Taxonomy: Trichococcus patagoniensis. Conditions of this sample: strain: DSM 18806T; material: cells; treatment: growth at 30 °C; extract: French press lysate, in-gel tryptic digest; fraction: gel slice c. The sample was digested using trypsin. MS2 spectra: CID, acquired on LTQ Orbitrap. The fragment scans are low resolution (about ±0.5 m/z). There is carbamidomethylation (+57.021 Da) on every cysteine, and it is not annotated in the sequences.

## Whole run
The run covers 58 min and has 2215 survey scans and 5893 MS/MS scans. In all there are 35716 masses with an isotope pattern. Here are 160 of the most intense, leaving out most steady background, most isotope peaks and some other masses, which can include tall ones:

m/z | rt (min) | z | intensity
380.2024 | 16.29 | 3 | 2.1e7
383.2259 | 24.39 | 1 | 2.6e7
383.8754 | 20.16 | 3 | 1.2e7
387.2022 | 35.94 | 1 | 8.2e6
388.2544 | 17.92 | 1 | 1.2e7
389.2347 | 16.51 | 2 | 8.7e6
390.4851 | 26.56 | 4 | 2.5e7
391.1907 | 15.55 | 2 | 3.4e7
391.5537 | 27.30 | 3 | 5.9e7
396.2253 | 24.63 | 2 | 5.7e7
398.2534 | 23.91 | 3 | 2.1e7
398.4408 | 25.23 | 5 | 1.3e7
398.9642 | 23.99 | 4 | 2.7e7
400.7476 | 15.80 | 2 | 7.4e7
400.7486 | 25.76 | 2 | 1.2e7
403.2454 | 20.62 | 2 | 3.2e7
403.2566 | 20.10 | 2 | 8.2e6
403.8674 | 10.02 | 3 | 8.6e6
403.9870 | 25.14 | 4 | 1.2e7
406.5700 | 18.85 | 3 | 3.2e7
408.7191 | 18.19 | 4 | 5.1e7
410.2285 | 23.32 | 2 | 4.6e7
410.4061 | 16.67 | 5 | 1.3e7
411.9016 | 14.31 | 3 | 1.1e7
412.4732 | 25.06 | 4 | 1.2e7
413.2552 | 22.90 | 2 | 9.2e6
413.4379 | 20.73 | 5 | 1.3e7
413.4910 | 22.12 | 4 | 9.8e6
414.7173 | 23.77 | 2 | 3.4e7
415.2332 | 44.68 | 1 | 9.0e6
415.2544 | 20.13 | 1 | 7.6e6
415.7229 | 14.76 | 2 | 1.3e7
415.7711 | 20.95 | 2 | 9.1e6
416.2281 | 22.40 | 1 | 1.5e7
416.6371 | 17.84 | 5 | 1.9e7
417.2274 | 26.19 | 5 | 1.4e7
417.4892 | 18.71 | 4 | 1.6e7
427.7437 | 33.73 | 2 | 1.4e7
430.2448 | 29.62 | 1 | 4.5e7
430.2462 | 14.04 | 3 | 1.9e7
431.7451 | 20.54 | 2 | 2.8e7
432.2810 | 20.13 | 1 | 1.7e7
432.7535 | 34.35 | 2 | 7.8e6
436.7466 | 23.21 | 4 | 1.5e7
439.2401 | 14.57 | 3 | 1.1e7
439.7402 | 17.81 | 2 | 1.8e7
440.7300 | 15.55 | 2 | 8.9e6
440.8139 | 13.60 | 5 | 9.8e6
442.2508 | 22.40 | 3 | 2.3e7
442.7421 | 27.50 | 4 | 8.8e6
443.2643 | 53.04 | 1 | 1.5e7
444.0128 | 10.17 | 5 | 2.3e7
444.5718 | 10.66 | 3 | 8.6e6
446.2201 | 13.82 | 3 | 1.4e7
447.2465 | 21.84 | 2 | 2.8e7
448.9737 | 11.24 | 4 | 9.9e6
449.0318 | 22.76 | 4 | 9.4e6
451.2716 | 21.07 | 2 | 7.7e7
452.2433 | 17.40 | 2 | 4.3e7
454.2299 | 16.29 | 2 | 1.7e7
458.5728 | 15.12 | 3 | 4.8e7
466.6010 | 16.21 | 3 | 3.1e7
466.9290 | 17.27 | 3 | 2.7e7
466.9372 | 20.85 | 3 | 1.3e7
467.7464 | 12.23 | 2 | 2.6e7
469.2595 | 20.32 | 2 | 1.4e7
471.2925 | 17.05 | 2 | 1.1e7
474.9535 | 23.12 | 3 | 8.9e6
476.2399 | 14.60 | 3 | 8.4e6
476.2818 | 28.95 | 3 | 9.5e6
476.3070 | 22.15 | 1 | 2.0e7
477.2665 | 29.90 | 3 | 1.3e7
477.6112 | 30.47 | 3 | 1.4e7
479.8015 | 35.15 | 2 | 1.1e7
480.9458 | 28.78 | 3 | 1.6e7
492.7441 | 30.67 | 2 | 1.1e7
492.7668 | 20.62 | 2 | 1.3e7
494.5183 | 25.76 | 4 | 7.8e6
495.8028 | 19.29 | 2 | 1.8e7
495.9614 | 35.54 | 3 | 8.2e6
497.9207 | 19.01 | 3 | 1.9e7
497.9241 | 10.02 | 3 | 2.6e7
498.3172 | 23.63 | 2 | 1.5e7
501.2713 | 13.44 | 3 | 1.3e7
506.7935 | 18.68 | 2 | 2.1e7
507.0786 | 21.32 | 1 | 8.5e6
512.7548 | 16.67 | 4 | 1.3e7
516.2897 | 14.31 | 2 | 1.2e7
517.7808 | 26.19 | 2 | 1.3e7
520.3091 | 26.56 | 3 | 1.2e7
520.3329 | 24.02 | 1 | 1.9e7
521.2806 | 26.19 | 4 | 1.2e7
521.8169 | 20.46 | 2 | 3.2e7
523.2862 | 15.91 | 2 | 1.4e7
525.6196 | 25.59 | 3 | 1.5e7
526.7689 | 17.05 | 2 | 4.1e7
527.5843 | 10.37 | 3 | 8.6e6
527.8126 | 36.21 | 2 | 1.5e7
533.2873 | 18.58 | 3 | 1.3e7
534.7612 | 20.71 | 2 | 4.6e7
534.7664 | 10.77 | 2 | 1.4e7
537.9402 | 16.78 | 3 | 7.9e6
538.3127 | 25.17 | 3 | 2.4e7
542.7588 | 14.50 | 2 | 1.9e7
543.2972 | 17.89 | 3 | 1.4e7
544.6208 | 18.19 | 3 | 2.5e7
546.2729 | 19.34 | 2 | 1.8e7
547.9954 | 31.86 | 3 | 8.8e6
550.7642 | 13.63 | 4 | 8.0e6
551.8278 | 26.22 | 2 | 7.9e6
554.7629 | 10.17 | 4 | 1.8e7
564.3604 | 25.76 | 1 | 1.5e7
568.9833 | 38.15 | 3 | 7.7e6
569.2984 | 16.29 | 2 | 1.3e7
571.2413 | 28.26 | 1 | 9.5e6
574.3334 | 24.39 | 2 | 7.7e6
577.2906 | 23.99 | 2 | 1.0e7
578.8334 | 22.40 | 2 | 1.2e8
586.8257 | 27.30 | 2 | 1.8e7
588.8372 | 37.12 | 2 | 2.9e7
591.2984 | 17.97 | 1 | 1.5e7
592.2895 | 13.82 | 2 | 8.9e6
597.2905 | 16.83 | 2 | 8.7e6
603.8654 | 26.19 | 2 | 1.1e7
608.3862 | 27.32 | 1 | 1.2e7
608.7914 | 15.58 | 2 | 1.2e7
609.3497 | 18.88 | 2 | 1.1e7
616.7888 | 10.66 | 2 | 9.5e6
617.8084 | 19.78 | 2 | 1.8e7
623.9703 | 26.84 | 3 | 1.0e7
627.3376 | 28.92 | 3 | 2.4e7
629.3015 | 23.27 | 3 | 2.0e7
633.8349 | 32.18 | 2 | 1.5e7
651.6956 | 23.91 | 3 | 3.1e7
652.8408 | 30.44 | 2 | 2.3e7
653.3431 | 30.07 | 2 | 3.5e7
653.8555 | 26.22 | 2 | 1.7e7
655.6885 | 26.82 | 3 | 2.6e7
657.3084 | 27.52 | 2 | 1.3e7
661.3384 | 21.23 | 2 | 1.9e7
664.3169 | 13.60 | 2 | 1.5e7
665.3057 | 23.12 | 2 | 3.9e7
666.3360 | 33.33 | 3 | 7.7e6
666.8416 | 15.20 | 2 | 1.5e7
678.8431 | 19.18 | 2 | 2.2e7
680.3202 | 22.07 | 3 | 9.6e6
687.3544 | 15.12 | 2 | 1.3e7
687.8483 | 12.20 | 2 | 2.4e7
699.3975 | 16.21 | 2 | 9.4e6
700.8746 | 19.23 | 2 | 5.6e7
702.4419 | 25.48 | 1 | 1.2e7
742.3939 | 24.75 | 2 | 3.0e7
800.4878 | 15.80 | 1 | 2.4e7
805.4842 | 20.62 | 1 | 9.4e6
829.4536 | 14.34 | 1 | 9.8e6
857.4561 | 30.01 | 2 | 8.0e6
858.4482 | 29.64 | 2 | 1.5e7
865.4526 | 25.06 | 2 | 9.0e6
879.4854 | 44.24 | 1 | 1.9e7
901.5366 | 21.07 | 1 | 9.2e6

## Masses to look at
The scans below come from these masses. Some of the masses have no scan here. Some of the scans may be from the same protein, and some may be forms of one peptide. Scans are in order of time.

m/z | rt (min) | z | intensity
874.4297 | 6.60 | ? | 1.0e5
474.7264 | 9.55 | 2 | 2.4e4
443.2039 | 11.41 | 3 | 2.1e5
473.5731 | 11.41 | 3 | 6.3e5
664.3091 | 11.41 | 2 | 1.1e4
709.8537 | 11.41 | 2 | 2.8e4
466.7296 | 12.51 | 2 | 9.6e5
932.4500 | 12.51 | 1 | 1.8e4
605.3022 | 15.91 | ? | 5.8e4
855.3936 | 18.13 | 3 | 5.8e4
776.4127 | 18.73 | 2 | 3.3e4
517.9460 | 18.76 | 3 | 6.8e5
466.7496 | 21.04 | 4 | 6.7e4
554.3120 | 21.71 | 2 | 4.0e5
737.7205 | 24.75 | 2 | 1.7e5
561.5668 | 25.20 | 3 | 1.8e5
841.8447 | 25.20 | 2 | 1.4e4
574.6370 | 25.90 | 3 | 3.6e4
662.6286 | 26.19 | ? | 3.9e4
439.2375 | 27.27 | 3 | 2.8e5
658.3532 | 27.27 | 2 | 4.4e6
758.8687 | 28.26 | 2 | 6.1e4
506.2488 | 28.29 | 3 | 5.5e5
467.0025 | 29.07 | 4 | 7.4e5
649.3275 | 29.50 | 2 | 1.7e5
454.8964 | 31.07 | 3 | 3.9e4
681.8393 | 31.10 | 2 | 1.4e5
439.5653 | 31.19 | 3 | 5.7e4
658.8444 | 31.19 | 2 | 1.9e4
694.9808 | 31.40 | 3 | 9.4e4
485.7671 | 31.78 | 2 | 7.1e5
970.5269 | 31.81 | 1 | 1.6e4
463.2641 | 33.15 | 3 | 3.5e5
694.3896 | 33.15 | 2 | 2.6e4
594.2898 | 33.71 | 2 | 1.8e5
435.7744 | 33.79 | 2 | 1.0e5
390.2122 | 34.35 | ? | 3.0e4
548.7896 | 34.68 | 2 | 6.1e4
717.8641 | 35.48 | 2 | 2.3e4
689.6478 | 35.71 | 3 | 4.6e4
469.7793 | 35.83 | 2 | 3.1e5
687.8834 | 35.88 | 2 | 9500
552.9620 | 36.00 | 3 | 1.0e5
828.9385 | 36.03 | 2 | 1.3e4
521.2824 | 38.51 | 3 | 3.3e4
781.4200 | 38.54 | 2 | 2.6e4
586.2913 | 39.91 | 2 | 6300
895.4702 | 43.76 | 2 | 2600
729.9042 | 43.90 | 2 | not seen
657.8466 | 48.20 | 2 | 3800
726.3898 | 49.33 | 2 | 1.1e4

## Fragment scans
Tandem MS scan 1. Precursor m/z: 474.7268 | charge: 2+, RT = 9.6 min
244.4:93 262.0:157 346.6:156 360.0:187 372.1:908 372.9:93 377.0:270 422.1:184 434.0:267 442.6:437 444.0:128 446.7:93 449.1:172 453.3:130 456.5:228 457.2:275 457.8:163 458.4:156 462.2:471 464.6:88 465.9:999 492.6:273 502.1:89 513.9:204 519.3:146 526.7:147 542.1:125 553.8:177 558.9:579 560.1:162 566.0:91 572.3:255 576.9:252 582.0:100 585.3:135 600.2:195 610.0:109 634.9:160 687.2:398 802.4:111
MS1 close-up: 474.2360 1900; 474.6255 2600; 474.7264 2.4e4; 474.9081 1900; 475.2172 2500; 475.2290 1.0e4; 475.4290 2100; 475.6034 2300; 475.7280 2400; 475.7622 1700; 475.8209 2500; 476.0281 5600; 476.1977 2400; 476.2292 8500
Fragment matches:
m/z 372.1: y4+
m/z 572.3: y6+
m/z 687.2: y7+
m/z 262.0: b2+
m/z 377.0: b3+
m/z 802.4: b8+
m/z 360.0: b3-NH3+
m/z 560.1: b5-NH3+
m/z 465.9: parent-H2O++
Candidate: M[Oxidation]NDTVPGAK (98%)
From: Phosphate ABC transporter ATP-binding protein (PhoT family) (C8U37_106145, A0A2T5IMF4)

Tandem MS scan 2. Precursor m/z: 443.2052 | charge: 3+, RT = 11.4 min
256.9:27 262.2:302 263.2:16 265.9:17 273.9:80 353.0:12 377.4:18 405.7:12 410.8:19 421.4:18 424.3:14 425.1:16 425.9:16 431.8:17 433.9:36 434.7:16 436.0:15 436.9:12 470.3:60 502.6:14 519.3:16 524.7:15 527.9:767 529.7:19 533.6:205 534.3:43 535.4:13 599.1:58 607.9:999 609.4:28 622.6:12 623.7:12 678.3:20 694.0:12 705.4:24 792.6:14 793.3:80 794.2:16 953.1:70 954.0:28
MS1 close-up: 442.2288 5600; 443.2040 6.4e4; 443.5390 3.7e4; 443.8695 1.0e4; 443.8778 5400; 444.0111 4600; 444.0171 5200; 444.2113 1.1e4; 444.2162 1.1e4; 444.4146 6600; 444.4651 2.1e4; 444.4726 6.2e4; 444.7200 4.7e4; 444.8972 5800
Fragment matches:
m/z 262.2: y2+
m/z 705.4: y6+
m/z 470.3: y8++
m/z 527.9: y9++
m/z 607.9: y10++
m/z 273.9: b2+
m/z 533.6: b9++
Candidate: ICDAYAEKDSR (99%)
From: Glycosyl transferase family 2 (C8U37_102138, A0A2T5IQD1)

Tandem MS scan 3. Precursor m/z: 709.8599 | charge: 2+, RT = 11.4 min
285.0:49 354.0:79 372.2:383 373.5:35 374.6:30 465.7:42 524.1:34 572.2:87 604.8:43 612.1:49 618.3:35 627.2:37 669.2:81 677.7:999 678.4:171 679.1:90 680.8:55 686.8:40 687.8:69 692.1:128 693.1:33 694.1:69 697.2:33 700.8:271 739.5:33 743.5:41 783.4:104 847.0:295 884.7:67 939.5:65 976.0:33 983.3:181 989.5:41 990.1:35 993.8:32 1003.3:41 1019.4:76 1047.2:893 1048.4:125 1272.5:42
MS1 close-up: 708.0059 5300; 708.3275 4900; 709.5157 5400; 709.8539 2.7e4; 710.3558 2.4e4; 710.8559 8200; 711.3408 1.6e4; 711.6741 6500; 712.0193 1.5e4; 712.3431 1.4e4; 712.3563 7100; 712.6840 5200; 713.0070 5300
Against scan 1, the neutral mass is about 470.27 Da heavier. The peaks in common include scan 1's y4+ and y6+. Moved by the same mass: scan 1's b3+ to 847.0 (b7+ here), b8+ to 1272.5 (b12+ here).
Fragment matches:
m/z 372.2: y4+
m/z 572.2: y6+
m/z 618.3: b5+
m/z 847.0: b7+
m/z 1047.2: b9+
m/z 1272.5: b12+
m/z 354.0: y4-H2O+
m/z 669.2: y7-H2O+
m/z 783.4: y8-H2O+
m/z 1019.4: a9+
m/z 700.8: parent-H2O++
m/z 1048.4: b9+ isotope
Candidate: SLNRM[Oxidation]NDTVPGAK (90%)
From: Phosphate ABC transporter ATP-binding protein (PhoT family) (C8U37_106145, A0A2T5IMF4)

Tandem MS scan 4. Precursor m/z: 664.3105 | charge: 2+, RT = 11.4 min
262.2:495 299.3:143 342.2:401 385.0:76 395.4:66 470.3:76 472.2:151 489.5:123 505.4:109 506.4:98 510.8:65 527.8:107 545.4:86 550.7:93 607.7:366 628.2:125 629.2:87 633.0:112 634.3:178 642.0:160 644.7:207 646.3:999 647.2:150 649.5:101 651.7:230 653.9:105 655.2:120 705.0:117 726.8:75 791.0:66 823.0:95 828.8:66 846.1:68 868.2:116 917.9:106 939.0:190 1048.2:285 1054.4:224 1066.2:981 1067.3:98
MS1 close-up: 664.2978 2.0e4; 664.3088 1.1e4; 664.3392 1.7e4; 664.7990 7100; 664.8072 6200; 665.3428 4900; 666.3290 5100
Same neutral mass as scan 2, in a different charge state and at about the same time. Shared peaks include scan 2's y2+, y8++, y9++ and y10++.
Fragment matches:
m/z 262.2: y2+
m/z 505.4: y4+
m/z 634.3: y5+
m/z 868.2: y7+
m/z 470.3: y8++
m/z 1054.4: y9+
m/z 527.8: y9++
m/z 607.7: y10++
m/z 823.0: b7+
m/z 1066.2: b9+
m/z 1048.2: b9-H2O+
m/z 655.2: parent-H2O++
m/z 1067.3: b9+ isotope
Candidate: ICDAYAEKDSR (90%)
From: Glycosyl transferase family 2 (C8U37_102138, A0A2T5IQD1)

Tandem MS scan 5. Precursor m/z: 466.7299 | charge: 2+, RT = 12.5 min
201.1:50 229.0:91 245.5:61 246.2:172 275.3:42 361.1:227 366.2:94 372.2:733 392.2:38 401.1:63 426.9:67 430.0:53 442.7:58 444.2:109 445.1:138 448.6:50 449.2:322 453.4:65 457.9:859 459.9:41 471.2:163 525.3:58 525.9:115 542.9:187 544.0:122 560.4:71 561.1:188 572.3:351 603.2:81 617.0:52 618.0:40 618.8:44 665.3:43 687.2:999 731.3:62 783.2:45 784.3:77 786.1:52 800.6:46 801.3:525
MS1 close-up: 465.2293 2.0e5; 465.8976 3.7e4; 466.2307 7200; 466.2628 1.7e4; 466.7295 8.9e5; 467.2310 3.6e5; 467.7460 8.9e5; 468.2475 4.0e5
Relative to scan 1, the neutral mass is about 15.99 Da lighter. Recurring here: that scan's y4+, y6+ and y7+. Moved by the same mass: scan 1's b2+ to 246.2, b3+ to 361.1, b8+ to 786.1.
Fragment matches:
m/z 372.2: y4+
m/z 471.2: y5+
m/z 572.3: y6+
m/z 687.2: y7+
m/z 801.3: y8+
m/z 401.1: y8++
m/z 246.2: b2+
m/z 361.1: b3+
m/z 561.1: b5+
m/z 786.1: b8+
m/z 201.1: y2-NH3+
m/z 783.2: y8-H2O+
m/z 784.3: y8-NH3+
m/z 229.0: b2-NH3+
m/z 444.2: b4-H2O+
m/z 445.1: b4-NH3+
m/z 457.9: parent-H2O++
Candidate: MNDTVPGAK (99%)
From: Phosphate ABC transporter ATP-binding protein (PhoT family) (C8U37_106145, A0A2T5IMF4)

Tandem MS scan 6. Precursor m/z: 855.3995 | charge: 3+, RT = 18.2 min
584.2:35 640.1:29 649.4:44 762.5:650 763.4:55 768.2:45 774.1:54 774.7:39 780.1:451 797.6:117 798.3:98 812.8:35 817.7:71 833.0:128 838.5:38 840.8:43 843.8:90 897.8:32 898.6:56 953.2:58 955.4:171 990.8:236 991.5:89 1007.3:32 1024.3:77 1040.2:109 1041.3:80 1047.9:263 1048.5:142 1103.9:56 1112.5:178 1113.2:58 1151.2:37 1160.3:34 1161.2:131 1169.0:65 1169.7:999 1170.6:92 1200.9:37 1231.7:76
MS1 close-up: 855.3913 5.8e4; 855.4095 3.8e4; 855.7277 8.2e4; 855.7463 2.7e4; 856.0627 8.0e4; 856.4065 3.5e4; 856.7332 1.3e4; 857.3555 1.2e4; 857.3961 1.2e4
Fragment matches:
m/z 1040.2: y9+
m/z 649.4: y11++
m/z 762.5: y13++
m/z 955.4: y17++
m/z 990.8: y18++
m/z 1047.9: y19++
m/z 1112.5: y20++
m/z 1169.7: y21++
m/z 780.1: y21+++
m/z 584.2: b5+
m/z 1024.3: b10-NH3+
m/z 797.6: y14++ or b15-H2O++
Candidate: LINENANNSAPEEKSGEEDFQTK (99%)
From: PTS system glucitol/sorbitol-specific IIC component (C8U37_11151, A0A2T5IJG2)

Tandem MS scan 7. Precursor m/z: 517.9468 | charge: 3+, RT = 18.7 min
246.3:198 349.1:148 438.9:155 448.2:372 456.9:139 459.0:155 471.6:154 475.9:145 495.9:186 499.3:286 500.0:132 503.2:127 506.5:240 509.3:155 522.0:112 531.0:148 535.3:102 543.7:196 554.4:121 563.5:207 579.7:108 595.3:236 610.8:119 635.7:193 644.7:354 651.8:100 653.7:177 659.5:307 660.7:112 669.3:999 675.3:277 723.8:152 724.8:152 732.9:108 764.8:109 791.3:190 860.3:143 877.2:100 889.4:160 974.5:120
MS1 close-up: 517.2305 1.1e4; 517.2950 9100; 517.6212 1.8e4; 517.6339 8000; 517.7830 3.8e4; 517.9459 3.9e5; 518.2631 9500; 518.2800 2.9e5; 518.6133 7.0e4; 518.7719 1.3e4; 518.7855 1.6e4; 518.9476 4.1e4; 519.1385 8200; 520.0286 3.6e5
Fragment matches:
m/z 246.3: y2+
m/z 448.2: y4+
m/z 675.3: y7+
m/z 860.3: y9+
m/z 563.5: y11++
m/z 669.3: y13++
m/z 653.7: b13++
m/z 459.0: b9-H2O++
m/z 644.7: b13-H2O++
Candidate: ITVIHQANGGLSDAR (99%)
From: Glycosyl transferase family 2 (C8U37_102138, A0A2T5IQD1)

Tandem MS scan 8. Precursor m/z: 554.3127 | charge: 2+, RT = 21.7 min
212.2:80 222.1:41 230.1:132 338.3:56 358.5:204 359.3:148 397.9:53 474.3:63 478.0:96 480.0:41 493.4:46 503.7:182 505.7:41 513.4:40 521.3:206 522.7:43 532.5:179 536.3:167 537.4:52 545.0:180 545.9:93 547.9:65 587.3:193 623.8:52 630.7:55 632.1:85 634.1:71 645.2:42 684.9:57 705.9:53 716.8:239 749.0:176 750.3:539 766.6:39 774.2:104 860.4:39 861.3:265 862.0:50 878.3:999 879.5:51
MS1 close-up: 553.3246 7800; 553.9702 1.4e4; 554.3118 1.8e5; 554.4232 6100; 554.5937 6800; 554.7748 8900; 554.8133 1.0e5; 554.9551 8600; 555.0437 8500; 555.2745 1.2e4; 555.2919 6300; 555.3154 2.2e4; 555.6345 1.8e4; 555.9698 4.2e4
Fragment matches:
m/z 474.3: y4+
m/z 587.3: y5+
m/z 750.3: y6+
m/z 878.3: y7+
m/z 503.7: y8++
m/z 230.1: b2+
m/z 521.3: b4+
m/z 634.1: b5+
m/z 860.4: y7-H2O+
m/z 861.3: y7-NH3+
m/z 212.2: b2-H2O+
m/z 879.5: y7+ isotope
Candidate: TKQYLDLAR (99%)
From: Thymidylate synthase (thyA, A0A2T5IKT4)

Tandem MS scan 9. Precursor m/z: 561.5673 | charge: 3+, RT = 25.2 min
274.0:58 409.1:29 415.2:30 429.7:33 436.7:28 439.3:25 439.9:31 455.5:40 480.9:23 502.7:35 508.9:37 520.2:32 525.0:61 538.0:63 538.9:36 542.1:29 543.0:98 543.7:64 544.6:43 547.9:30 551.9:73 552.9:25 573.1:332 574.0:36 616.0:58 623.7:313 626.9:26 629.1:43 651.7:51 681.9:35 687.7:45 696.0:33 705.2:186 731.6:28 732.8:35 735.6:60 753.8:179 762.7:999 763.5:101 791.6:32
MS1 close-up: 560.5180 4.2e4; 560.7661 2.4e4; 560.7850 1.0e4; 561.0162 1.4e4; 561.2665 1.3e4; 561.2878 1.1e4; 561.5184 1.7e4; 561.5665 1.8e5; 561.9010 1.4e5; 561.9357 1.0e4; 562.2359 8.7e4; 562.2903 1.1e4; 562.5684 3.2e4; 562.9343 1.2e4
Fragment matches:
m/z 439.3: y7++
m/z 573.1: y10++
m/z 623.7: y11++
m/z 705.2: y12++
m/z 762.7: y13++
m/z 274.0: b3+
m/z 753.8: y13-H2O++
m/z 520.2: b5-H2O+
Candidate: SADYTGPNMDDFGHR (90%)
From: Thymidylate synthase (thyA, A0A2T5IKT4)

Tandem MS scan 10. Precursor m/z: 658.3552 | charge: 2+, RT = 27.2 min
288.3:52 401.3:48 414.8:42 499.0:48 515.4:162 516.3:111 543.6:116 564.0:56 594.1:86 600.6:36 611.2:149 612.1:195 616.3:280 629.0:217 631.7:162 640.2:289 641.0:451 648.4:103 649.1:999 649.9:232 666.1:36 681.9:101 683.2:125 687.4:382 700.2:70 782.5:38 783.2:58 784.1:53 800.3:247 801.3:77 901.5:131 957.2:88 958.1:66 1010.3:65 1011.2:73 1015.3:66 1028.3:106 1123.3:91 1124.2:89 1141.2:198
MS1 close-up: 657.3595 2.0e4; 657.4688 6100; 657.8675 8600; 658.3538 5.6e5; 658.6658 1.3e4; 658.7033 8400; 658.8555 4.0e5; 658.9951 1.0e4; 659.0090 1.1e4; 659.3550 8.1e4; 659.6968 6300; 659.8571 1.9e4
Fragment matches:
m/z 288.3: y2+
m/z 401.3: y3+
m/z 515.4: y4+
m/z 616.3: y5+
m/z 687.4: y6+
m/z 800.3: y7+
m/z 901.5: y8+
m/z 1015.3: y9+
m/z 629.0: b6+
m/z 700.2: b7+
m/z 1028.3: b10+
m/z 782.5: y7-H2O+
m/z 499.0: b5-NH3+
m/z 611.2: b6-H2O+
m/z 612.1: b6-NH3+
m/z 683.2: b7-NH3+
m/z 783.2: b8-H2O+
m/z 1010.3: b10-H2O+
m/z 1011.2: b10-NH3+
m/z 649.1: parent-H2O++
Candidate: GNENTLATNIIR (99%)
From: Phosphate ABC transporter ATP-binding protein (PhoT family) (C8U37_106145, A0A2T5IMF4)

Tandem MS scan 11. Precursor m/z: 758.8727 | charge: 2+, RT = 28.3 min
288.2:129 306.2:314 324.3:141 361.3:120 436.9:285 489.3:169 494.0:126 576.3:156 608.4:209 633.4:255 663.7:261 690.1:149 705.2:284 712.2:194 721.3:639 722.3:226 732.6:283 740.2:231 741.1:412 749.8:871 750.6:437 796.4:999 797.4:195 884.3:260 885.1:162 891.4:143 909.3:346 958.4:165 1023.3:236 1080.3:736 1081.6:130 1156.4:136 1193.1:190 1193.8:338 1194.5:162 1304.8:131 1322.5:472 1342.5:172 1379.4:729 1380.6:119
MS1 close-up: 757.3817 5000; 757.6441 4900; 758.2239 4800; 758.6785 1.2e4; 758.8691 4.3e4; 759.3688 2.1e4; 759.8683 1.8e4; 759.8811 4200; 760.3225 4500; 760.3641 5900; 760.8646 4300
Fragment matches:
m/z 489.3: y3+
m/z 576.3: y4+
m/z 633.4: y5+
m/z 796.4: y6+
m/z 909.3: y7+
m/z 1023.3: y8+
m/z 1080.3: y9+
m/z 1193.8: y10+
m/z 1322.5: y11+
m/z 1379.4: y12+
m/z 690.1: y12++
m/z 436.9: b4+
m/z 494.0: b5+
m/z 721.3: b7+
m/z 884.3: b8+
m/z 1156.4: b11+
m/z 1342.5: b12+
m/z 361.3: y2+ or b7++
m/z 749.8: parent-H2O++
m/z 722.3: b7+ isotope
m/z 797.4: y6+ isotope
m/z 885.1: b8+ isotope
m/z 1380.6: y12+ isotope
Candidate: HGELGNIYGSQWR (99%)
From: Thymidylate synthase (thyA, A0A2T5IKT4)

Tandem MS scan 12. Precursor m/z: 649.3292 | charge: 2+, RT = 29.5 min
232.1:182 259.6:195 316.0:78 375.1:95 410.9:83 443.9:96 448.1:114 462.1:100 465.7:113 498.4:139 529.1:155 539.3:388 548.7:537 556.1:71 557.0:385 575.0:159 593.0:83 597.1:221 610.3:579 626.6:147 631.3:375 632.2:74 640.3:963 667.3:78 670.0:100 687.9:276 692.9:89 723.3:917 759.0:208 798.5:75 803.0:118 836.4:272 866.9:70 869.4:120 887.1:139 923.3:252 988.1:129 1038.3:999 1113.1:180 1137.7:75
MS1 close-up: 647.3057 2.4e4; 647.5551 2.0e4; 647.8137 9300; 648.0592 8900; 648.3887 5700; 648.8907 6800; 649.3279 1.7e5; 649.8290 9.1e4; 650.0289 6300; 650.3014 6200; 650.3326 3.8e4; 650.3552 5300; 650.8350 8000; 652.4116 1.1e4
Fragment matches:
m/z 410.9: y3+
m/z 539.3: y4+
m/z 610.3: y5+
m/z 723.3: y6+
m/z 836.4: y7+
m/z 923.3: y8+
m/z 1038.3: y9+
m/z 375.1: b3+
m/z 575.0: b5+
m/z 687.9: b6+
m/z 759.0: b7+
m/z 887.1: b8+
m/z 988.1: b9+
m/z 593.0: y5-NH3+
m/z 443.9: b4-H2O+
m/z 557.0: b5-H2O+
m/z 670.0: b6-H2O+
m/z 232.1: a2+
m/z 462.1: b4+ or y8++
m/z 640.3: parent-H2O++
Candidate: CVDSILAQTYK (99%)
From: Glycosyl transferase family 2 (C8U37_102138, A0A2T5IQD1)

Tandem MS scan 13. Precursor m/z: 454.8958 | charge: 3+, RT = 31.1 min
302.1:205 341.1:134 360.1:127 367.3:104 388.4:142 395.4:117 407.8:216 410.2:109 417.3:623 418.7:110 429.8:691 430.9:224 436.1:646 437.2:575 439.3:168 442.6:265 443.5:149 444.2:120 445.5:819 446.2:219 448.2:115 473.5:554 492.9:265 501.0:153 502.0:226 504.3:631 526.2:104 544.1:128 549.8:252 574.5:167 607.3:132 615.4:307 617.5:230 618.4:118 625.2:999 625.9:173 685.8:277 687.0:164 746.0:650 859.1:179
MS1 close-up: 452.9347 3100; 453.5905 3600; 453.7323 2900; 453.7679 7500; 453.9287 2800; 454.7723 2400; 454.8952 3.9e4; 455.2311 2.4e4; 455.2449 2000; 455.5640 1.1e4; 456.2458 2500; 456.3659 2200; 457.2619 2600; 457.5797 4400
Fragment matches:
m/z 360.1: y3+
m/z 417.3: y4+
m/z 504.3: y5+
m/z 617.5: y6+
m/z 473.5: b9++
m/z 618.4: y6+ isotope
Candidate: MDSEIGLLSGGQR (90%)
From: Putative ABC transport system ATP-binding protein (C8U37_108101, A0A2T5IL53)

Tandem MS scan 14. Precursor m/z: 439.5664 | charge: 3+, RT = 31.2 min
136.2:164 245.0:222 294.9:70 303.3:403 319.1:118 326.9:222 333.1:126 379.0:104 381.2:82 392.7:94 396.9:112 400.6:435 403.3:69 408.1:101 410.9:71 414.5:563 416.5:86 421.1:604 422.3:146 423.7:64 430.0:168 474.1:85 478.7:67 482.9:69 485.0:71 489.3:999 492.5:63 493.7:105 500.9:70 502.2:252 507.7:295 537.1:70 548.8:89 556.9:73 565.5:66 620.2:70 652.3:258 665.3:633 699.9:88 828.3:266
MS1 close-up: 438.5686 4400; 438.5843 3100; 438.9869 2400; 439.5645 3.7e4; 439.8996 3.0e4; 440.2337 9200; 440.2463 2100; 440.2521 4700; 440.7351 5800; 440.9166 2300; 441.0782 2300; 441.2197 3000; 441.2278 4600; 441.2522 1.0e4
Fragment matches:
m/z 303.3: y2+
m/z 489.3: y3+
m/z 652.3: y4+
m/z 326.9: y4++
m/z 408.1: y5++
m/z 502.2: b4+
m/z 665.3: b5+
m/z 333.1: b5++
m/z 828.3: b6+
m/z 414.5: b6++
m/z 507.7: b7++
m/z 136.2: immonium Y
Candidate: KPLYYYWQR (99%)
From: Glycosyl transferase family 2 (C8U37_102138, A0A2T5IQD1)

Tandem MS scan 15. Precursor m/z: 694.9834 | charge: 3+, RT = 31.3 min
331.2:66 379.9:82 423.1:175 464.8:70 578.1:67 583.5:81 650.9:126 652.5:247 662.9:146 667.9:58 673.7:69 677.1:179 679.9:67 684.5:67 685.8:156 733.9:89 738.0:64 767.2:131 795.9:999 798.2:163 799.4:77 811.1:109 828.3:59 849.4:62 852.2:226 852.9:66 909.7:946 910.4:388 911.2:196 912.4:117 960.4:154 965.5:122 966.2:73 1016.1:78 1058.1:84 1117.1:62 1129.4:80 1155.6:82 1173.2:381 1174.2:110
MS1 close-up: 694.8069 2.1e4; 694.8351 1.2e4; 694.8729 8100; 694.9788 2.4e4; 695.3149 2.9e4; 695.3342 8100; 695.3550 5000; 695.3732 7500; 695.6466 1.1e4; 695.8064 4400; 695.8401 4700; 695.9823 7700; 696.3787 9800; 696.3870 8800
Fragment matches:
m/z 652.5: y11++
m/z 767.2: y13++
m/z 795.9: y14++
m/z 909.7: y16++
m/z 379.9: b3+
Candidate: YTDLGDDFHPQLVM[Oxidation]ACGK (90%)
From: Glycosyl transferase family 2 (C8U37_102138, A0A2T5IQD1)

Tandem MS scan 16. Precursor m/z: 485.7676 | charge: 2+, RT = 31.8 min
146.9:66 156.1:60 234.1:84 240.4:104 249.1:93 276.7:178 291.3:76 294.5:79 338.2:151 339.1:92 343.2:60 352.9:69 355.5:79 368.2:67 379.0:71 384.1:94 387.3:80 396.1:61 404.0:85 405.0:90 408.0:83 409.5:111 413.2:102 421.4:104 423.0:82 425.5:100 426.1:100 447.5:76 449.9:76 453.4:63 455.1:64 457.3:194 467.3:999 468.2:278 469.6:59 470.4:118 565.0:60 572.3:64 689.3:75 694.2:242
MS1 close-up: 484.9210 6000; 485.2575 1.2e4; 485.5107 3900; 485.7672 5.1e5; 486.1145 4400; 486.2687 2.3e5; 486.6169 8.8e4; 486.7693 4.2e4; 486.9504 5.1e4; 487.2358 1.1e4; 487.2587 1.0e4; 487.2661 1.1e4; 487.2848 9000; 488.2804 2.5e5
Fragment matches:
m/z 146.9: y1+
m/z 565.0: y5+
m/z 694.2: y6+
m/z 249.1: a2+
Candidate: LYEASLFK (90%)
From: Glycosyl transferase family 2 (C8U37_102138, A0A2T5IQD1)

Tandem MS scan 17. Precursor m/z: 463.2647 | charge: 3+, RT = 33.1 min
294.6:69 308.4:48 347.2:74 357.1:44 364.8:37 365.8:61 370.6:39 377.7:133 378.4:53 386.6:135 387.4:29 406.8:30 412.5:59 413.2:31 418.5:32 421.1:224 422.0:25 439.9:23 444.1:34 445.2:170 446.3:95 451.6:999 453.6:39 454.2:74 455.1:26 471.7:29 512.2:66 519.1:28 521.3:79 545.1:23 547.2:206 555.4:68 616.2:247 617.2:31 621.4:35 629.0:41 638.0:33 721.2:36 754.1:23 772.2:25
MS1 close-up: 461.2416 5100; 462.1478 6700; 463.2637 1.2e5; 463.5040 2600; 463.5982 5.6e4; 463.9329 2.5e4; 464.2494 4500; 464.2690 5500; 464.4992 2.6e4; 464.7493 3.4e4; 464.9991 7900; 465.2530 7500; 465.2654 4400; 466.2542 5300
Fragment matches:
m/z 347.2: y3+
m/z 547.2: y5+
m/z 386.6: y7++
m/z 616.2: b5+
m/z 421.1: b7++
m/z 521.3: b9++
m/z 377.7: y7-H2O++
m/z 617.2: b5+ isotope
Candidate: LFHFAPQTVISK (99%)
From: Glycosyl transferase family 2 (C8U37_102138, A0A2T5IQD1)

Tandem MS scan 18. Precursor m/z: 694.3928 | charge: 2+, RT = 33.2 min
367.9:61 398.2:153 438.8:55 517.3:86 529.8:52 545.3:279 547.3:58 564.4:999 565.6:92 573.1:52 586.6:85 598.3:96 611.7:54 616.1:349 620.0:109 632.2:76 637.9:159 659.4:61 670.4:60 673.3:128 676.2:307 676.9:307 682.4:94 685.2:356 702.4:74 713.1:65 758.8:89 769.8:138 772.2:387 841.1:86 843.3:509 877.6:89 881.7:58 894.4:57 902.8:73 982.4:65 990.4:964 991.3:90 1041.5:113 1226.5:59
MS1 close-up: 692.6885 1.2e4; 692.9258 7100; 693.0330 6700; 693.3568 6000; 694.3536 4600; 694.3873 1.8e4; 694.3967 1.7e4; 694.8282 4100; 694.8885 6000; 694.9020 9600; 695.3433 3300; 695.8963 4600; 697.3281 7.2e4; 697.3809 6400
Fragment matches:
m/z 547.3: y5+
m/z 772.2: y7+
m/z 843.3: y8+
m/z 990.4: y9+
m/z 564.4: y10++
m/z 637.9: y11++
m/z 398.2: b3+
m/z 545.3: b4+
m/z 616.1: b5+
m/z 713.1: b6+
m/z 841.1: b7+
m/z 1041.5: b9+
m/z 598.3: b5-H2O+
m/z 517.3: a4+
m/z 685.2: parent-H2O++
m/z 991.3: y9+ isotope
Candidate: LFHFAPQTVISK (99%)
From: Glycosyl transferase family 2 (C8U37_102138, A0A2T5IQD1)

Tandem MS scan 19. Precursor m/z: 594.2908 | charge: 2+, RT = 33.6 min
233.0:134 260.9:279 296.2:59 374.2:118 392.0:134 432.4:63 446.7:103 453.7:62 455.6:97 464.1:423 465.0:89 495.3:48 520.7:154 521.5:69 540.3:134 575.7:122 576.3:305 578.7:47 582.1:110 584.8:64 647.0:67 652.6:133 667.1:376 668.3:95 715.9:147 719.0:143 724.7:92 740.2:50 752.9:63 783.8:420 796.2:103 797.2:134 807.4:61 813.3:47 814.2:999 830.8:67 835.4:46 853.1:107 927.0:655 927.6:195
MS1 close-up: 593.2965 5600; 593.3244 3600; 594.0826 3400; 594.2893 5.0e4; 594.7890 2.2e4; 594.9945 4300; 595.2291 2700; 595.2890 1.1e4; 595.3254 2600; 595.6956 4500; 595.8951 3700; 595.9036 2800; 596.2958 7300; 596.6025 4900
Fragment matches:
m/z 392.0: y3+
m/z 667.1: y5+
m/z 814.2: y6+
m/z 927.0: y7+
m/z 464.1: y7++
m/z 520.7: y8++
m/z 260.9: b2+
m/z 374.2: b3+
m/z 796.2: b6+
m/z 853.1: b7+
m/z 797.2: y6-NH3+
m/z 835.4: b7-H2O+
m/z 233.0: a2+
Candidate: FIIFM[Oxidation]QGCR (99%)
From: Pyruvate formate-lyase-activating enzyme (C8U37_10828, A0A2T5IKW2)

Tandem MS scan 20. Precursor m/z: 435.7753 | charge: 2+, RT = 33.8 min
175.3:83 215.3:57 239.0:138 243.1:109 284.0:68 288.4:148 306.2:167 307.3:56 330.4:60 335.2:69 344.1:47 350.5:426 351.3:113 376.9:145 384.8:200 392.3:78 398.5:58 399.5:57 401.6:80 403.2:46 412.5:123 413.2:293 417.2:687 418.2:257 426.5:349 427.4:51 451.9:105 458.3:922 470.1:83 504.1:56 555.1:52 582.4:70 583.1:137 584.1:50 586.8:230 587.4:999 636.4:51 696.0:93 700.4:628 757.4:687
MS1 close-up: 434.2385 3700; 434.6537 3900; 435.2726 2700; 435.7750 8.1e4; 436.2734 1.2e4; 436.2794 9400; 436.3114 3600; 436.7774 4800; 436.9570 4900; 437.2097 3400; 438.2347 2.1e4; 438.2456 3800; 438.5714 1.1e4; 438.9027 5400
Fragment matches:
m/z 175.3: y1+
m/z 458.3: y4+
m/z 587.4: y5+
m/z 700.4: y6+
m/z 350.5: y6++
m/z 757.4: y7+
m/z 284.0: b3+
m/z 413.2: b4+
m/z 470.1: b5+
m/z 583.1: b6+
m/z 426.5: parent-H2O++
m/z 584.1: b6+ isotope
Candidate: IGIEGIIR (99%)
From: Uridine phosphorylase (C8U37_1287, A0A2T5I9H7)

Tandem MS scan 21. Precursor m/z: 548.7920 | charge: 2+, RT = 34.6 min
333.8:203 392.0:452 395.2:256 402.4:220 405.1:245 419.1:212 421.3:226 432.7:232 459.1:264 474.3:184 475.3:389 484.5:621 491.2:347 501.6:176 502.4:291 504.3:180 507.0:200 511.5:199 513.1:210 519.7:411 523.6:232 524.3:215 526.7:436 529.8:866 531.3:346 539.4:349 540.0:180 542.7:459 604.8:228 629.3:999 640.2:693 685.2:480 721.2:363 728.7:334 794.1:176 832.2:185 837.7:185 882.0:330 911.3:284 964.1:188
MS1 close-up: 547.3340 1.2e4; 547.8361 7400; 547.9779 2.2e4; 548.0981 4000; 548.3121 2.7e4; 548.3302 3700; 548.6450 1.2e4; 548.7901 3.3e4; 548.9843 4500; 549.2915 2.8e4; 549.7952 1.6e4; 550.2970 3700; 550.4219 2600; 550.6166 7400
Fragment matches:
m/z 459.1: b4+
m/z 721.2: b6+
m/z 539.4: parent-H2O++
Candidate: IMTLDFSAAK (90%)
From: Bifunctional purine biosynthesis protein PurH (purH, A0A2T5III6)

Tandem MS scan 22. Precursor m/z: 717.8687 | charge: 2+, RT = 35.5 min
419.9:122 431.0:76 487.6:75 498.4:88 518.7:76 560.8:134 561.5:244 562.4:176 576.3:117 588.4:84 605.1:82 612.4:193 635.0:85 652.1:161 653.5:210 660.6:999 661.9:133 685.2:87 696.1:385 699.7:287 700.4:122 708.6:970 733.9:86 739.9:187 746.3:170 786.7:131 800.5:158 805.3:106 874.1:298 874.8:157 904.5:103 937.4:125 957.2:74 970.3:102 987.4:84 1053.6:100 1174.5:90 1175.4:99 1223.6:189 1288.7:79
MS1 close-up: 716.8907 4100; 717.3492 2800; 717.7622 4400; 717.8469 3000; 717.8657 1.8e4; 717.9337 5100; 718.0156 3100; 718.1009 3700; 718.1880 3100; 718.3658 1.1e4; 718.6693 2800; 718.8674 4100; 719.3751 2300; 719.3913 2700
Fragment matches:
m/z 660.6: y8+
m/z 487.6: y6-NH3+
m/z 561.5: b5+ or y7+
m/z 874.8: y10+ or b8+
m/z 708.6: parent-H2O++
Candidate: QGDFITLVGGN[Deamidated]GAGK (80%) / other (20%)
From: Putative ABC transport system ATP-binding protein (C8U37_108101, A0A2T5IL53), if the peptide is right

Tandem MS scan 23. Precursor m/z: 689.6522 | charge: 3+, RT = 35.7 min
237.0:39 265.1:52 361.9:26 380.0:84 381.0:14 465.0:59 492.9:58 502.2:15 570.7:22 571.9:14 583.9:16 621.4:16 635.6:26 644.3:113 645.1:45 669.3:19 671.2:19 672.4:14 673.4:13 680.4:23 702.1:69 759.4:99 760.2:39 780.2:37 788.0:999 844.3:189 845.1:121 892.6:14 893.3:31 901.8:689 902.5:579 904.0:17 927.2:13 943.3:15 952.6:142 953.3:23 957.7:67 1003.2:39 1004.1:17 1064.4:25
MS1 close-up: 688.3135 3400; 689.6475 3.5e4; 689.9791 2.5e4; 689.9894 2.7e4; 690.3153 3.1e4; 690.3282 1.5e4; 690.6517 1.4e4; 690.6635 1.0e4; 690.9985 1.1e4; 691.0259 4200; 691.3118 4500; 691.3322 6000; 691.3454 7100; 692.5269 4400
Against scan 15, this peptide measures about 15.99 Da lighter. Recurring here: scan 15's b3+. Moved by the same mass, divided by the ion's charge: scan 15's y11++ to 644.3, y13++ to 759.4, y14++ to 788.0, y16++ to 901.8.
Fragment matches:
m/z 570.7: y10++
m/z 644.3: y11++
m/z 759.4: y13++
m/z 788.0: y14++
m/z 844.3: y15++
m/z 901.8: y16++
m/z 952.6: y17++
m/z 265.1: b2+
m/z 380.0: b3+
m/z 780.2: b7+
m/z 1064.4: b9+
m/z 361.9: b3-H2O+
m/z 237.0: a2+
m/z 381.0: b3+ isotope
Candidate: YTDLGDDFHPQLVMACGK (99%)
From: Glycosyl transferase family 2 (C8U37_102138, A0A2T5IQD1)

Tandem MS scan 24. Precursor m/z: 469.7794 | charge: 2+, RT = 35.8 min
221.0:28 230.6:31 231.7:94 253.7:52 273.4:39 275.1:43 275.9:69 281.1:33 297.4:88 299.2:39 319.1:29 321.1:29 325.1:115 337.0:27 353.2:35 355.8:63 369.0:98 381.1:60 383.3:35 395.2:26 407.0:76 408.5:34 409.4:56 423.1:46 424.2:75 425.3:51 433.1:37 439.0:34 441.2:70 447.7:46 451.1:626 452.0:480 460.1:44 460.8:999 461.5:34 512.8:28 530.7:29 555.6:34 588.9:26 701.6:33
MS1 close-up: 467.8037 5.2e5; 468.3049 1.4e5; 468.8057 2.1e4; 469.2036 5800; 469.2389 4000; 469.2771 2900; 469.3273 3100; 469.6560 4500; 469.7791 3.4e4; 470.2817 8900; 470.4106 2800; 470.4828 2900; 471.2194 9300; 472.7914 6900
Fragment matches: -
Candidate: unidentified

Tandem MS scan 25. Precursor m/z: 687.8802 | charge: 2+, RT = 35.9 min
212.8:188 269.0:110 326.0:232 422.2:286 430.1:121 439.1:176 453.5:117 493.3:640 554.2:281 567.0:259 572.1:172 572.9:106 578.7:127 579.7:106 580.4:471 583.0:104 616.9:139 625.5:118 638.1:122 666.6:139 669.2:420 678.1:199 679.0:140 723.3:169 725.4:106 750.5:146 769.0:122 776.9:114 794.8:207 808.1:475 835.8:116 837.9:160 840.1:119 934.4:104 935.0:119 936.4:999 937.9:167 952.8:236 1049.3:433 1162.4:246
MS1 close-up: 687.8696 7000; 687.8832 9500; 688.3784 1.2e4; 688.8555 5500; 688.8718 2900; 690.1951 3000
Fragment matches:
m/z 422.2: y3+
m/z 493.3: y4+
m/z 580.4: y5+
m/z 808.1: y7+
m/z 936.4: y8+
m/z 1049.3: y9+
m/z 1162.4: y10+
m/z 638.1: y11++
m/z 212.8: b2+
m/z 326.0: b3+
m/z 439.1: b4+
m/z 567.0: b5+
Candidate: VLLIQDISASCR (99%)
From: pyridoxal kinase (C8U37_11450, A0A2T5IHK4)

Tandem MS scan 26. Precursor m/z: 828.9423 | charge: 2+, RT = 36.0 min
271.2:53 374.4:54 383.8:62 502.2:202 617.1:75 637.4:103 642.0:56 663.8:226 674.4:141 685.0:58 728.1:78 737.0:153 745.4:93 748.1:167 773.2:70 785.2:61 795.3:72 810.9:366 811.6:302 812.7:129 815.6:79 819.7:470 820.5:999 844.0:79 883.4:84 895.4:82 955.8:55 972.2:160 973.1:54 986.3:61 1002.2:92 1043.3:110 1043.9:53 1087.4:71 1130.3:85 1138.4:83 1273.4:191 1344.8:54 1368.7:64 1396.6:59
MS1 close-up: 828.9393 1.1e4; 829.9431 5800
Fragment matches:
m/z 502.2: y4+
m/z 617.1: y5+
m/z 745.4: y6+
m/z 972.2: y8+
m/z 1087.4: y9+
m/z 1273.4: y10+
m/z 637.4: y10++
m/z 383.8: b4+
m/z 685.0: b6+
m/z 1396.6: b12+
m/z 728.1: y6-NH3+
m/z 795.3: b7-H2O+
m/z 895.4: b8-NH3+
m/z 1138.4: b10-NH3+
m/z 785.2: a7+
m/z 819.7: parent-H2O++
m/z 973.1: y8+ isotope
Candidate: QAALWDQVKDQLNK (99%)
From: Phosphate ABC transporter ATP-binding protein (PhoT family) (C8U37_106145, A0A2T5IMF4)

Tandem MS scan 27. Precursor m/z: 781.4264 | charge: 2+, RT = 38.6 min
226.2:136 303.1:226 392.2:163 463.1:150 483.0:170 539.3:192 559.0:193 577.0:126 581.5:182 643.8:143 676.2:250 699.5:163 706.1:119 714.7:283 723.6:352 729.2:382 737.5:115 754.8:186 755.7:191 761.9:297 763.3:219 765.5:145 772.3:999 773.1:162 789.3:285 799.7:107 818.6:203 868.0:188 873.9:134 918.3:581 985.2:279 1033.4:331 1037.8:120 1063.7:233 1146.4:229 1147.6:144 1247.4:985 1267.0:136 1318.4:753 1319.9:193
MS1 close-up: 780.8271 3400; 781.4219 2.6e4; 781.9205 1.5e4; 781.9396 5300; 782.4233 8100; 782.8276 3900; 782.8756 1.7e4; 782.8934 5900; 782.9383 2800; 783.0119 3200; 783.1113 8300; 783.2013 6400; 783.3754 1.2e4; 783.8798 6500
Fragment matches:
m/z 577.0: y5+
m/z 676.2: y6+
m/z 789.3: y7+
m/z 918.3: y8+
m/z 1033.4: y9+
m/z 1146.4: y10+
m/z 1247.4: y11+
m/z 1318.4: y12+
m/z 723.6: y13++
m/z 985.2: b9+
m/z 714.7: y13-H2O++
m/z 772.3: parent-H2O++
Candidate: DKATLDEIVETSLK (99%)
From: Phosphate ABC transporter ATP-binding protein (PhoT family) (C8U37_106145, A0A2T5IMF4)

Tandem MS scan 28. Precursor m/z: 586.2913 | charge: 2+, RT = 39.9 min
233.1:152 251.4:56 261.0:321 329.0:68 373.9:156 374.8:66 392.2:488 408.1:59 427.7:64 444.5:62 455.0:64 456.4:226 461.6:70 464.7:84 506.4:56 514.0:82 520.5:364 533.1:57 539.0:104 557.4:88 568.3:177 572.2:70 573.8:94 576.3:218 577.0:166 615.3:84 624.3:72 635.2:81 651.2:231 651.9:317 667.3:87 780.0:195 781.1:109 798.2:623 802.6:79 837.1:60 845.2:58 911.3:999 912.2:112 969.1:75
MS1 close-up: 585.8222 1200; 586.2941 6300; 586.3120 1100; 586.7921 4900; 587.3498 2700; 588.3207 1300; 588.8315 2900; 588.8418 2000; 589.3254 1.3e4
Compared with scan 19, the neutral mass is about 16.00 Da lighter. Shared peaks include scan 19's b2+ and y3+. Moved by the same mass, divided by the ion's charge: scan 19's b7+ to 837.1, y5+ to 651.2, y6+ to 798.2, y7+ to 911.3, y7++ to 456.4.
Fragment matches:
m/z 392.2: y3+
m/z 520.5: y4+
m/z 651.2: y5+
m/z 798.2: y6+
m/z 911.3: y7+
m/z 456.4: y7++
m/z 261.0: b2+
m/z 837.1: b7+
m/z 233.1: a2+
m/z 624.3: a5+
m/z 373.9: b3+ or y3-H2O+
m/z 577.0: parent-H2O++
m/z 912.2: y7+ isotope
Candidate: FIIFMQGCR (99%)
From: Pyruvate formate-lyase-activating enzyme (C8U37_10828, A0A2T5IKW2)

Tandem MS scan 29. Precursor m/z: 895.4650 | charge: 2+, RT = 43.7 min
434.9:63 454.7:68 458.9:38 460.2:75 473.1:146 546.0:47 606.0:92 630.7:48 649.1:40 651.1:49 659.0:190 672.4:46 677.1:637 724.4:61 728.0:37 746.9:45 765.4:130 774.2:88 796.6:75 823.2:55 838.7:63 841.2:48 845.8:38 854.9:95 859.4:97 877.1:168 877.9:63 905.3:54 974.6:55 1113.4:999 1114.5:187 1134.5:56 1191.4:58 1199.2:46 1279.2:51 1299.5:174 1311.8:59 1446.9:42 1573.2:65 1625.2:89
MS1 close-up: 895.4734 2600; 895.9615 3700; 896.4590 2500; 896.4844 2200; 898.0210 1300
Fragment matches:
m/z 460.2: y4+
m/z 1113.4: y10+
m/z 1299.5: y11+
m/z 677.1: b5+
m/z 774.2: b6+
m/z 765.4: y13-H2O++
m/z 473.1: b4-H2O+
m/z 659.0: b5-H2O+
m/z 1199.2: b10-H2O+
m/z 649.1: a5+
m/z 1114.5: y10+ isotope
Candidate: ELTM[Oxidation]WPNESIIELAK (90%)
From: Pyruvate formate-lyase-activating enzyme (C8U37_10828, A0A2T5IKW2)

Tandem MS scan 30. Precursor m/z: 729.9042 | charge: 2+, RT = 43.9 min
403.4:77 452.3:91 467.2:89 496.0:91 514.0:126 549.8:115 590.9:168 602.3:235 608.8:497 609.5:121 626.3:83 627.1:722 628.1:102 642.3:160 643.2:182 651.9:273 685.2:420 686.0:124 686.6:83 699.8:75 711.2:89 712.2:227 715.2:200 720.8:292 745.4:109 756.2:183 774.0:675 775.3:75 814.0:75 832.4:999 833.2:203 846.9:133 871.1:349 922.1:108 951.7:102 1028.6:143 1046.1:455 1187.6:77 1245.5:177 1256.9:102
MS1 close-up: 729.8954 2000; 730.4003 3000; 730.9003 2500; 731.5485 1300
Fragment matches:
m/z 685.2: y6+
m/z 832.4: y7+
m/z 1046.1: y9+
m/z 514.0: b5+
m/z 627.1: b6+
m/z 774.0: b7+
m/z 871.1: b8+
m/z 814.0: y7-H2O+
m/z 496.0: b5-H2O+
m/z 756.2: b7-H2O+
m/z 720.8: parent-H2O++
m/z 628.1: b6+ isotope
m/z 833.2: y7+ isotope
Candidate: DIALTLFPGQEVR (99%)
From: Tyrosine-protein phosphatase (C8U37_102133, A0A2T5IQF9)

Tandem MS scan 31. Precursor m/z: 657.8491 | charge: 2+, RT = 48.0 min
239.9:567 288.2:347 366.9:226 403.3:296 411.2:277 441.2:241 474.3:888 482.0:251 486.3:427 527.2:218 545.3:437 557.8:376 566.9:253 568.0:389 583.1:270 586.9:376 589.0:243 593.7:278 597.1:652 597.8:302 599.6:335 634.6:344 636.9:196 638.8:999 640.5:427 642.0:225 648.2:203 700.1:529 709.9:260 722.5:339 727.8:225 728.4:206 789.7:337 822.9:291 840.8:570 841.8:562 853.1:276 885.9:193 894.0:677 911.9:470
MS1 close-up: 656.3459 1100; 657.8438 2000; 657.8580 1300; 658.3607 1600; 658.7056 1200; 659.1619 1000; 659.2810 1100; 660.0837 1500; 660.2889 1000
Fragment matches:
m/z 288.2: y2+
m/z 403.3: y3+
m/z 474.3: y4+
m/z 557.8: y10++
m/z 593.7: y11++
m/z 728.4: b7+
m/z 411.2: b4-H2O+
Candidate: EAEVADLLADLR (99%)
From: pyridoxal kinase (C8U37_11450, A0A2T5IHK4)

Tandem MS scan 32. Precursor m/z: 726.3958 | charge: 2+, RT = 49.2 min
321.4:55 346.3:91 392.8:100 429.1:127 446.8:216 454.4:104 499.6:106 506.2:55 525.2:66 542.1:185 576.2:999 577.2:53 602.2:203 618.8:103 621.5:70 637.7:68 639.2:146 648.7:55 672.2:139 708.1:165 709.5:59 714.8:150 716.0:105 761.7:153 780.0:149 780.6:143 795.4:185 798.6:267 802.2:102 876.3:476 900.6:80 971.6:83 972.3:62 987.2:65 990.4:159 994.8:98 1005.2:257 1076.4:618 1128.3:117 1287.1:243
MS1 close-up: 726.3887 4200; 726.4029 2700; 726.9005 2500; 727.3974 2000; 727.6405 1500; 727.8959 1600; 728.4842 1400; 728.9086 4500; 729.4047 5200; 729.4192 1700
Fragment matches:
m/z 672.2: y6+
m/z 876.3: y8+
m/z 1005.2: y9+
m/z 1076.4: y10+
m/z 576.2: b5+
m/z 780.0: b7+
m/z 990.4: b9+
m/z 802.2: y7-NH3+
m/z 987.2: y9-H2O+
m/z 429.1: b4-H2O+
m/z 972.3: b9-H2O+
m/z 577.2: b5+ isotope
Candidate: FDLAEGFPILTTK (90%)
From: Thymidylate synthase (thyA, A0A2T5IKT4)

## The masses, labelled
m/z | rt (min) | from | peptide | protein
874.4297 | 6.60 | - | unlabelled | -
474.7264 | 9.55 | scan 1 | M[Oxidation]NDTVPGAK | Phosphate ABC transporter ATP-binding protein (PhoT family) (A0A2T5IMF4)
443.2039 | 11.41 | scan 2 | ICDAYAEKDSR | Glycosyl transferase family 2 (A0A2T5IQD1)
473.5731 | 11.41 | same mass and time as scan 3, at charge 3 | SLNRM[Oxidation]NDTVPGAK | Phosphate ABC transporter ATP-binding protein (PhoT family) (A0A2T5IMF4)
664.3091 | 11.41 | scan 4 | ICDAYAEKDSR | Glycosyl transferase family 2 (A0A2T5IQD1)
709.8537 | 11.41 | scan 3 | SLNRM[Oxidation]NDTVPGAK | Phosphate ABC transporter ATP-binding protein (PhoT family) (A0A2T5IMF4)
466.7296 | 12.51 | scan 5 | MNDTVPGAK | Phosphate ABC transporter ATP-binding protein (PhoT family) (A0A2T5IMF4)
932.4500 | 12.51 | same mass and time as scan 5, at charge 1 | MNDTVPGAK | Phosphate ABC transporter ATP-binding protein (PhoT family) (A0A2T5IMF4)
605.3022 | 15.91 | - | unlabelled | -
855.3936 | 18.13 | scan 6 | LINENANNSAPEEKSGEEDFQTK | PTS system glucitol/sorbitol-specific IIC component (A0A2T5IJG2)
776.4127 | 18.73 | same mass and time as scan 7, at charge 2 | ITVIHQANGGLSDAR | Glycosyl transferase family 2 (A0A2T5IQD1)
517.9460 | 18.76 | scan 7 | ITVIHQANGGLSDAR | Glycosyl transferase family 2 (A0A2T5IQD1)
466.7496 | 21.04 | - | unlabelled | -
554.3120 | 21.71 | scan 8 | TKQYLDLAR | thyA
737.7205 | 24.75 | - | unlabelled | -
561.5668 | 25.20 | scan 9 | SADYTGPNMDDFGHR | thyA
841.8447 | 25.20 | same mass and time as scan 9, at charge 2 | SADYTGPNMDDFGHR | thyA
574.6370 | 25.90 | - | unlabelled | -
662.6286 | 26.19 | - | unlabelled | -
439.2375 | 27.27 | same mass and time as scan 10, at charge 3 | GNENTLATNIIR | Phosphate ABC transporter ATP-binding protein (PhoT family) (A0A2T5IMF4)
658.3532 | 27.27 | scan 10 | GNENTLATNIIR | Phosphate ABC transporter ATP-binding protein (PhoT family) (A0A2T5IMF4)
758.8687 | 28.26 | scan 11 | HGELGNIYGSQWR | thyA
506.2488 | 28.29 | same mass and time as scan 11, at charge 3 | HGELGNIYGSQWR | thyA
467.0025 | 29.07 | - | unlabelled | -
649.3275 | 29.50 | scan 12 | CVDSILAQTYK | Glycosyl transferase family 2 (A0A2T5IQD1)
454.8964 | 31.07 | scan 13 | MDSEIGLLSGGQR | Putative ABC transport system ATP-binding protein (A0A2T5IL53)
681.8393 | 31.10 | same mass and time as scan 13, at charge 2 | MDSEIGLLSGGQR | Putative ABC transport system ATP-binding protein (A0A2T5IL53)
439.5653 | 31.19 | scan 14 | KPLYYYWQR | Glycosyl transferase family 2 (A0A2T5IQD1)
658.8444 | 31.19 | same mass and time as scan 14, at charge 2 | KPLYYYWQR | Glycosyl transferase family 2 (A0A2T5IQD1)
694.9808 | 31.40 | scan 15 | YTDLGDDFHPQLVM[Oxidation]ACGK | Glycosyl transferase family 2 (A0A2T5IQD1)
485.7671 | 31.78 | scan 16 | LYEASLFK | Glycosyl transferase family 2 (A0A2T5IQD1)
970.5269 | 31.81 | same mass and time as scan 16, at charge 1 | LYEASLFK | Glycosyl transferase family 2 (A0A2T5IQD1)
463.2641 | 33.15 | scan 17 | LFHFAPQTVISK | Glycosyl transferase family 2 (A0A2T5IQD1)
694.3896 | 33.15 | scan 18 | LFHFAPQTVISK | Glycosyl transferase family 2 (A0A2T5IQD1)
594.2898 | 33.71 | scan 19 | FIIFM[Oxidation]QGCR | Pyruvate formate-lyase-activating enzyme (A0A2T5IKW2)
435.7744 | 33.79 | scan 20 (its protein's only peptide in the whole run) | IGIEGIIR | Uridine phosphorylase (A0A2T5I9H7) (rests on one peptide)
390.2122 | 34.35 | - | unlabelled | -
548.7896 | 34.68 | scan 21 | IMTLDFSAAK | purH
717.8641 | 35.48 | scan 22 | QGDFITLVGGN[Deamidated]GAGK (uncertain) | Putative ABC transport system ATP-binding protein (A0A2T5IL53), if the peptide is right
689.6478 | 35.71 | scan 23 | YTDLGDDFHPQLVMACGK | Glycosyl transferase family 2 (A0A2T5IQD1)
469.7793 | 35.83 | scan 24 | unlabelled | -
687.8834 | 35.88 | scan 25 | VLLIQDISASCR | pyridoxal kinase (A0A2T5IHK4)
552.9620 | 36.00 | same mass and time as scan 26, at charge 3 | QAALWDQVKDQLNK | Phosphate ABC transporter ATP-binding protein (PhoT family) (A0A2T5IMF4)
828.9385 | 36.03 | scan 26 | QAALWDQVKDQLNK | Phosphate ABC transporter ATP-binding protein (PhoT family) (A0A2T5IMF4)
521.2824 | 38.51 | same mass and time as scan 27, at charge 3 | DKATLDEIVETSLK | Phosphate ABC transporter ATP-binding protein (PhoT family) (A0A2T5IMF4)
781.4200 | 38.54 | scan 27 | DKATLDEIVETSLK | Phosphate ABC transporter ATP-binding protein (PhoT family) (A0A2T5IMF4)
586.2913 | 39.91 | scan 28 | FIIFMQGCR | Pyruvate formate-lyase-activating enzyme (A0A2T5IKW2)
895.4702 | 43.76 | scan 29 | ELTM[Oxidation]WPNESIIELAK | Pyruvate formate-lyase-activating enzyme (A0A2T5IKW2)
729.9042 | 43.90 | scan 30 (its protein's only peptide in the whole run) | DIALTLFPGQEVR | Tyrosine-protein phosphatase (A0A2T5IQF9) (rests on one peptide)
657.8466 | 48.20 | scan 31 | EAEVADLLADLR | pyridoxal kinase (A0A2T5IHK4)
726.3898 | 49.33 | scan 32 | FDLAEGFPILTTK | thyA

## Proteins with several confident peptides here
- Scans 1, 3, 5, 10, 26 and 27: 5 peptides of Phosphate ABC transporter ATP-binding protein (PhoT family) (C8U37_106145, A0A2T5IMF4). These scans cover residues 2-13, 66-78 and 133-160 of its 268 residues.
- Scans 2, 4, 7, 12, 14, 15, 16, 17, 18 and 23: 7 peptides of Glycosyl transferase family 2 (C8U37_102138, A0A2T5IQD1). These scans cover residues 21-31, 49-74, 148-173 and 192-212 of its 324 residues.
- Scans 8, 9, 11 and 32: 4 peptides of Thymidylate synthase (thyA, A0A2T5IKT4). These scans cover residues 2-10, 37-49, 92-106 and 138-150 of its 315 residues.
- Scans 19, 28 and 29: 2 peptides of Pyruvate formate-lyase-activating enzyme (C8U37_10828, A0A2T5IKW2). These scans cover residues 25-33 and 146-160 of its 253 residues.
- Scans 25 and 31: 2 peptides of pyridoxal kinase (C8U37_11450, A0A2T5IHK4). These scans cover residues 6-17 and 163-174 of its 287 residues.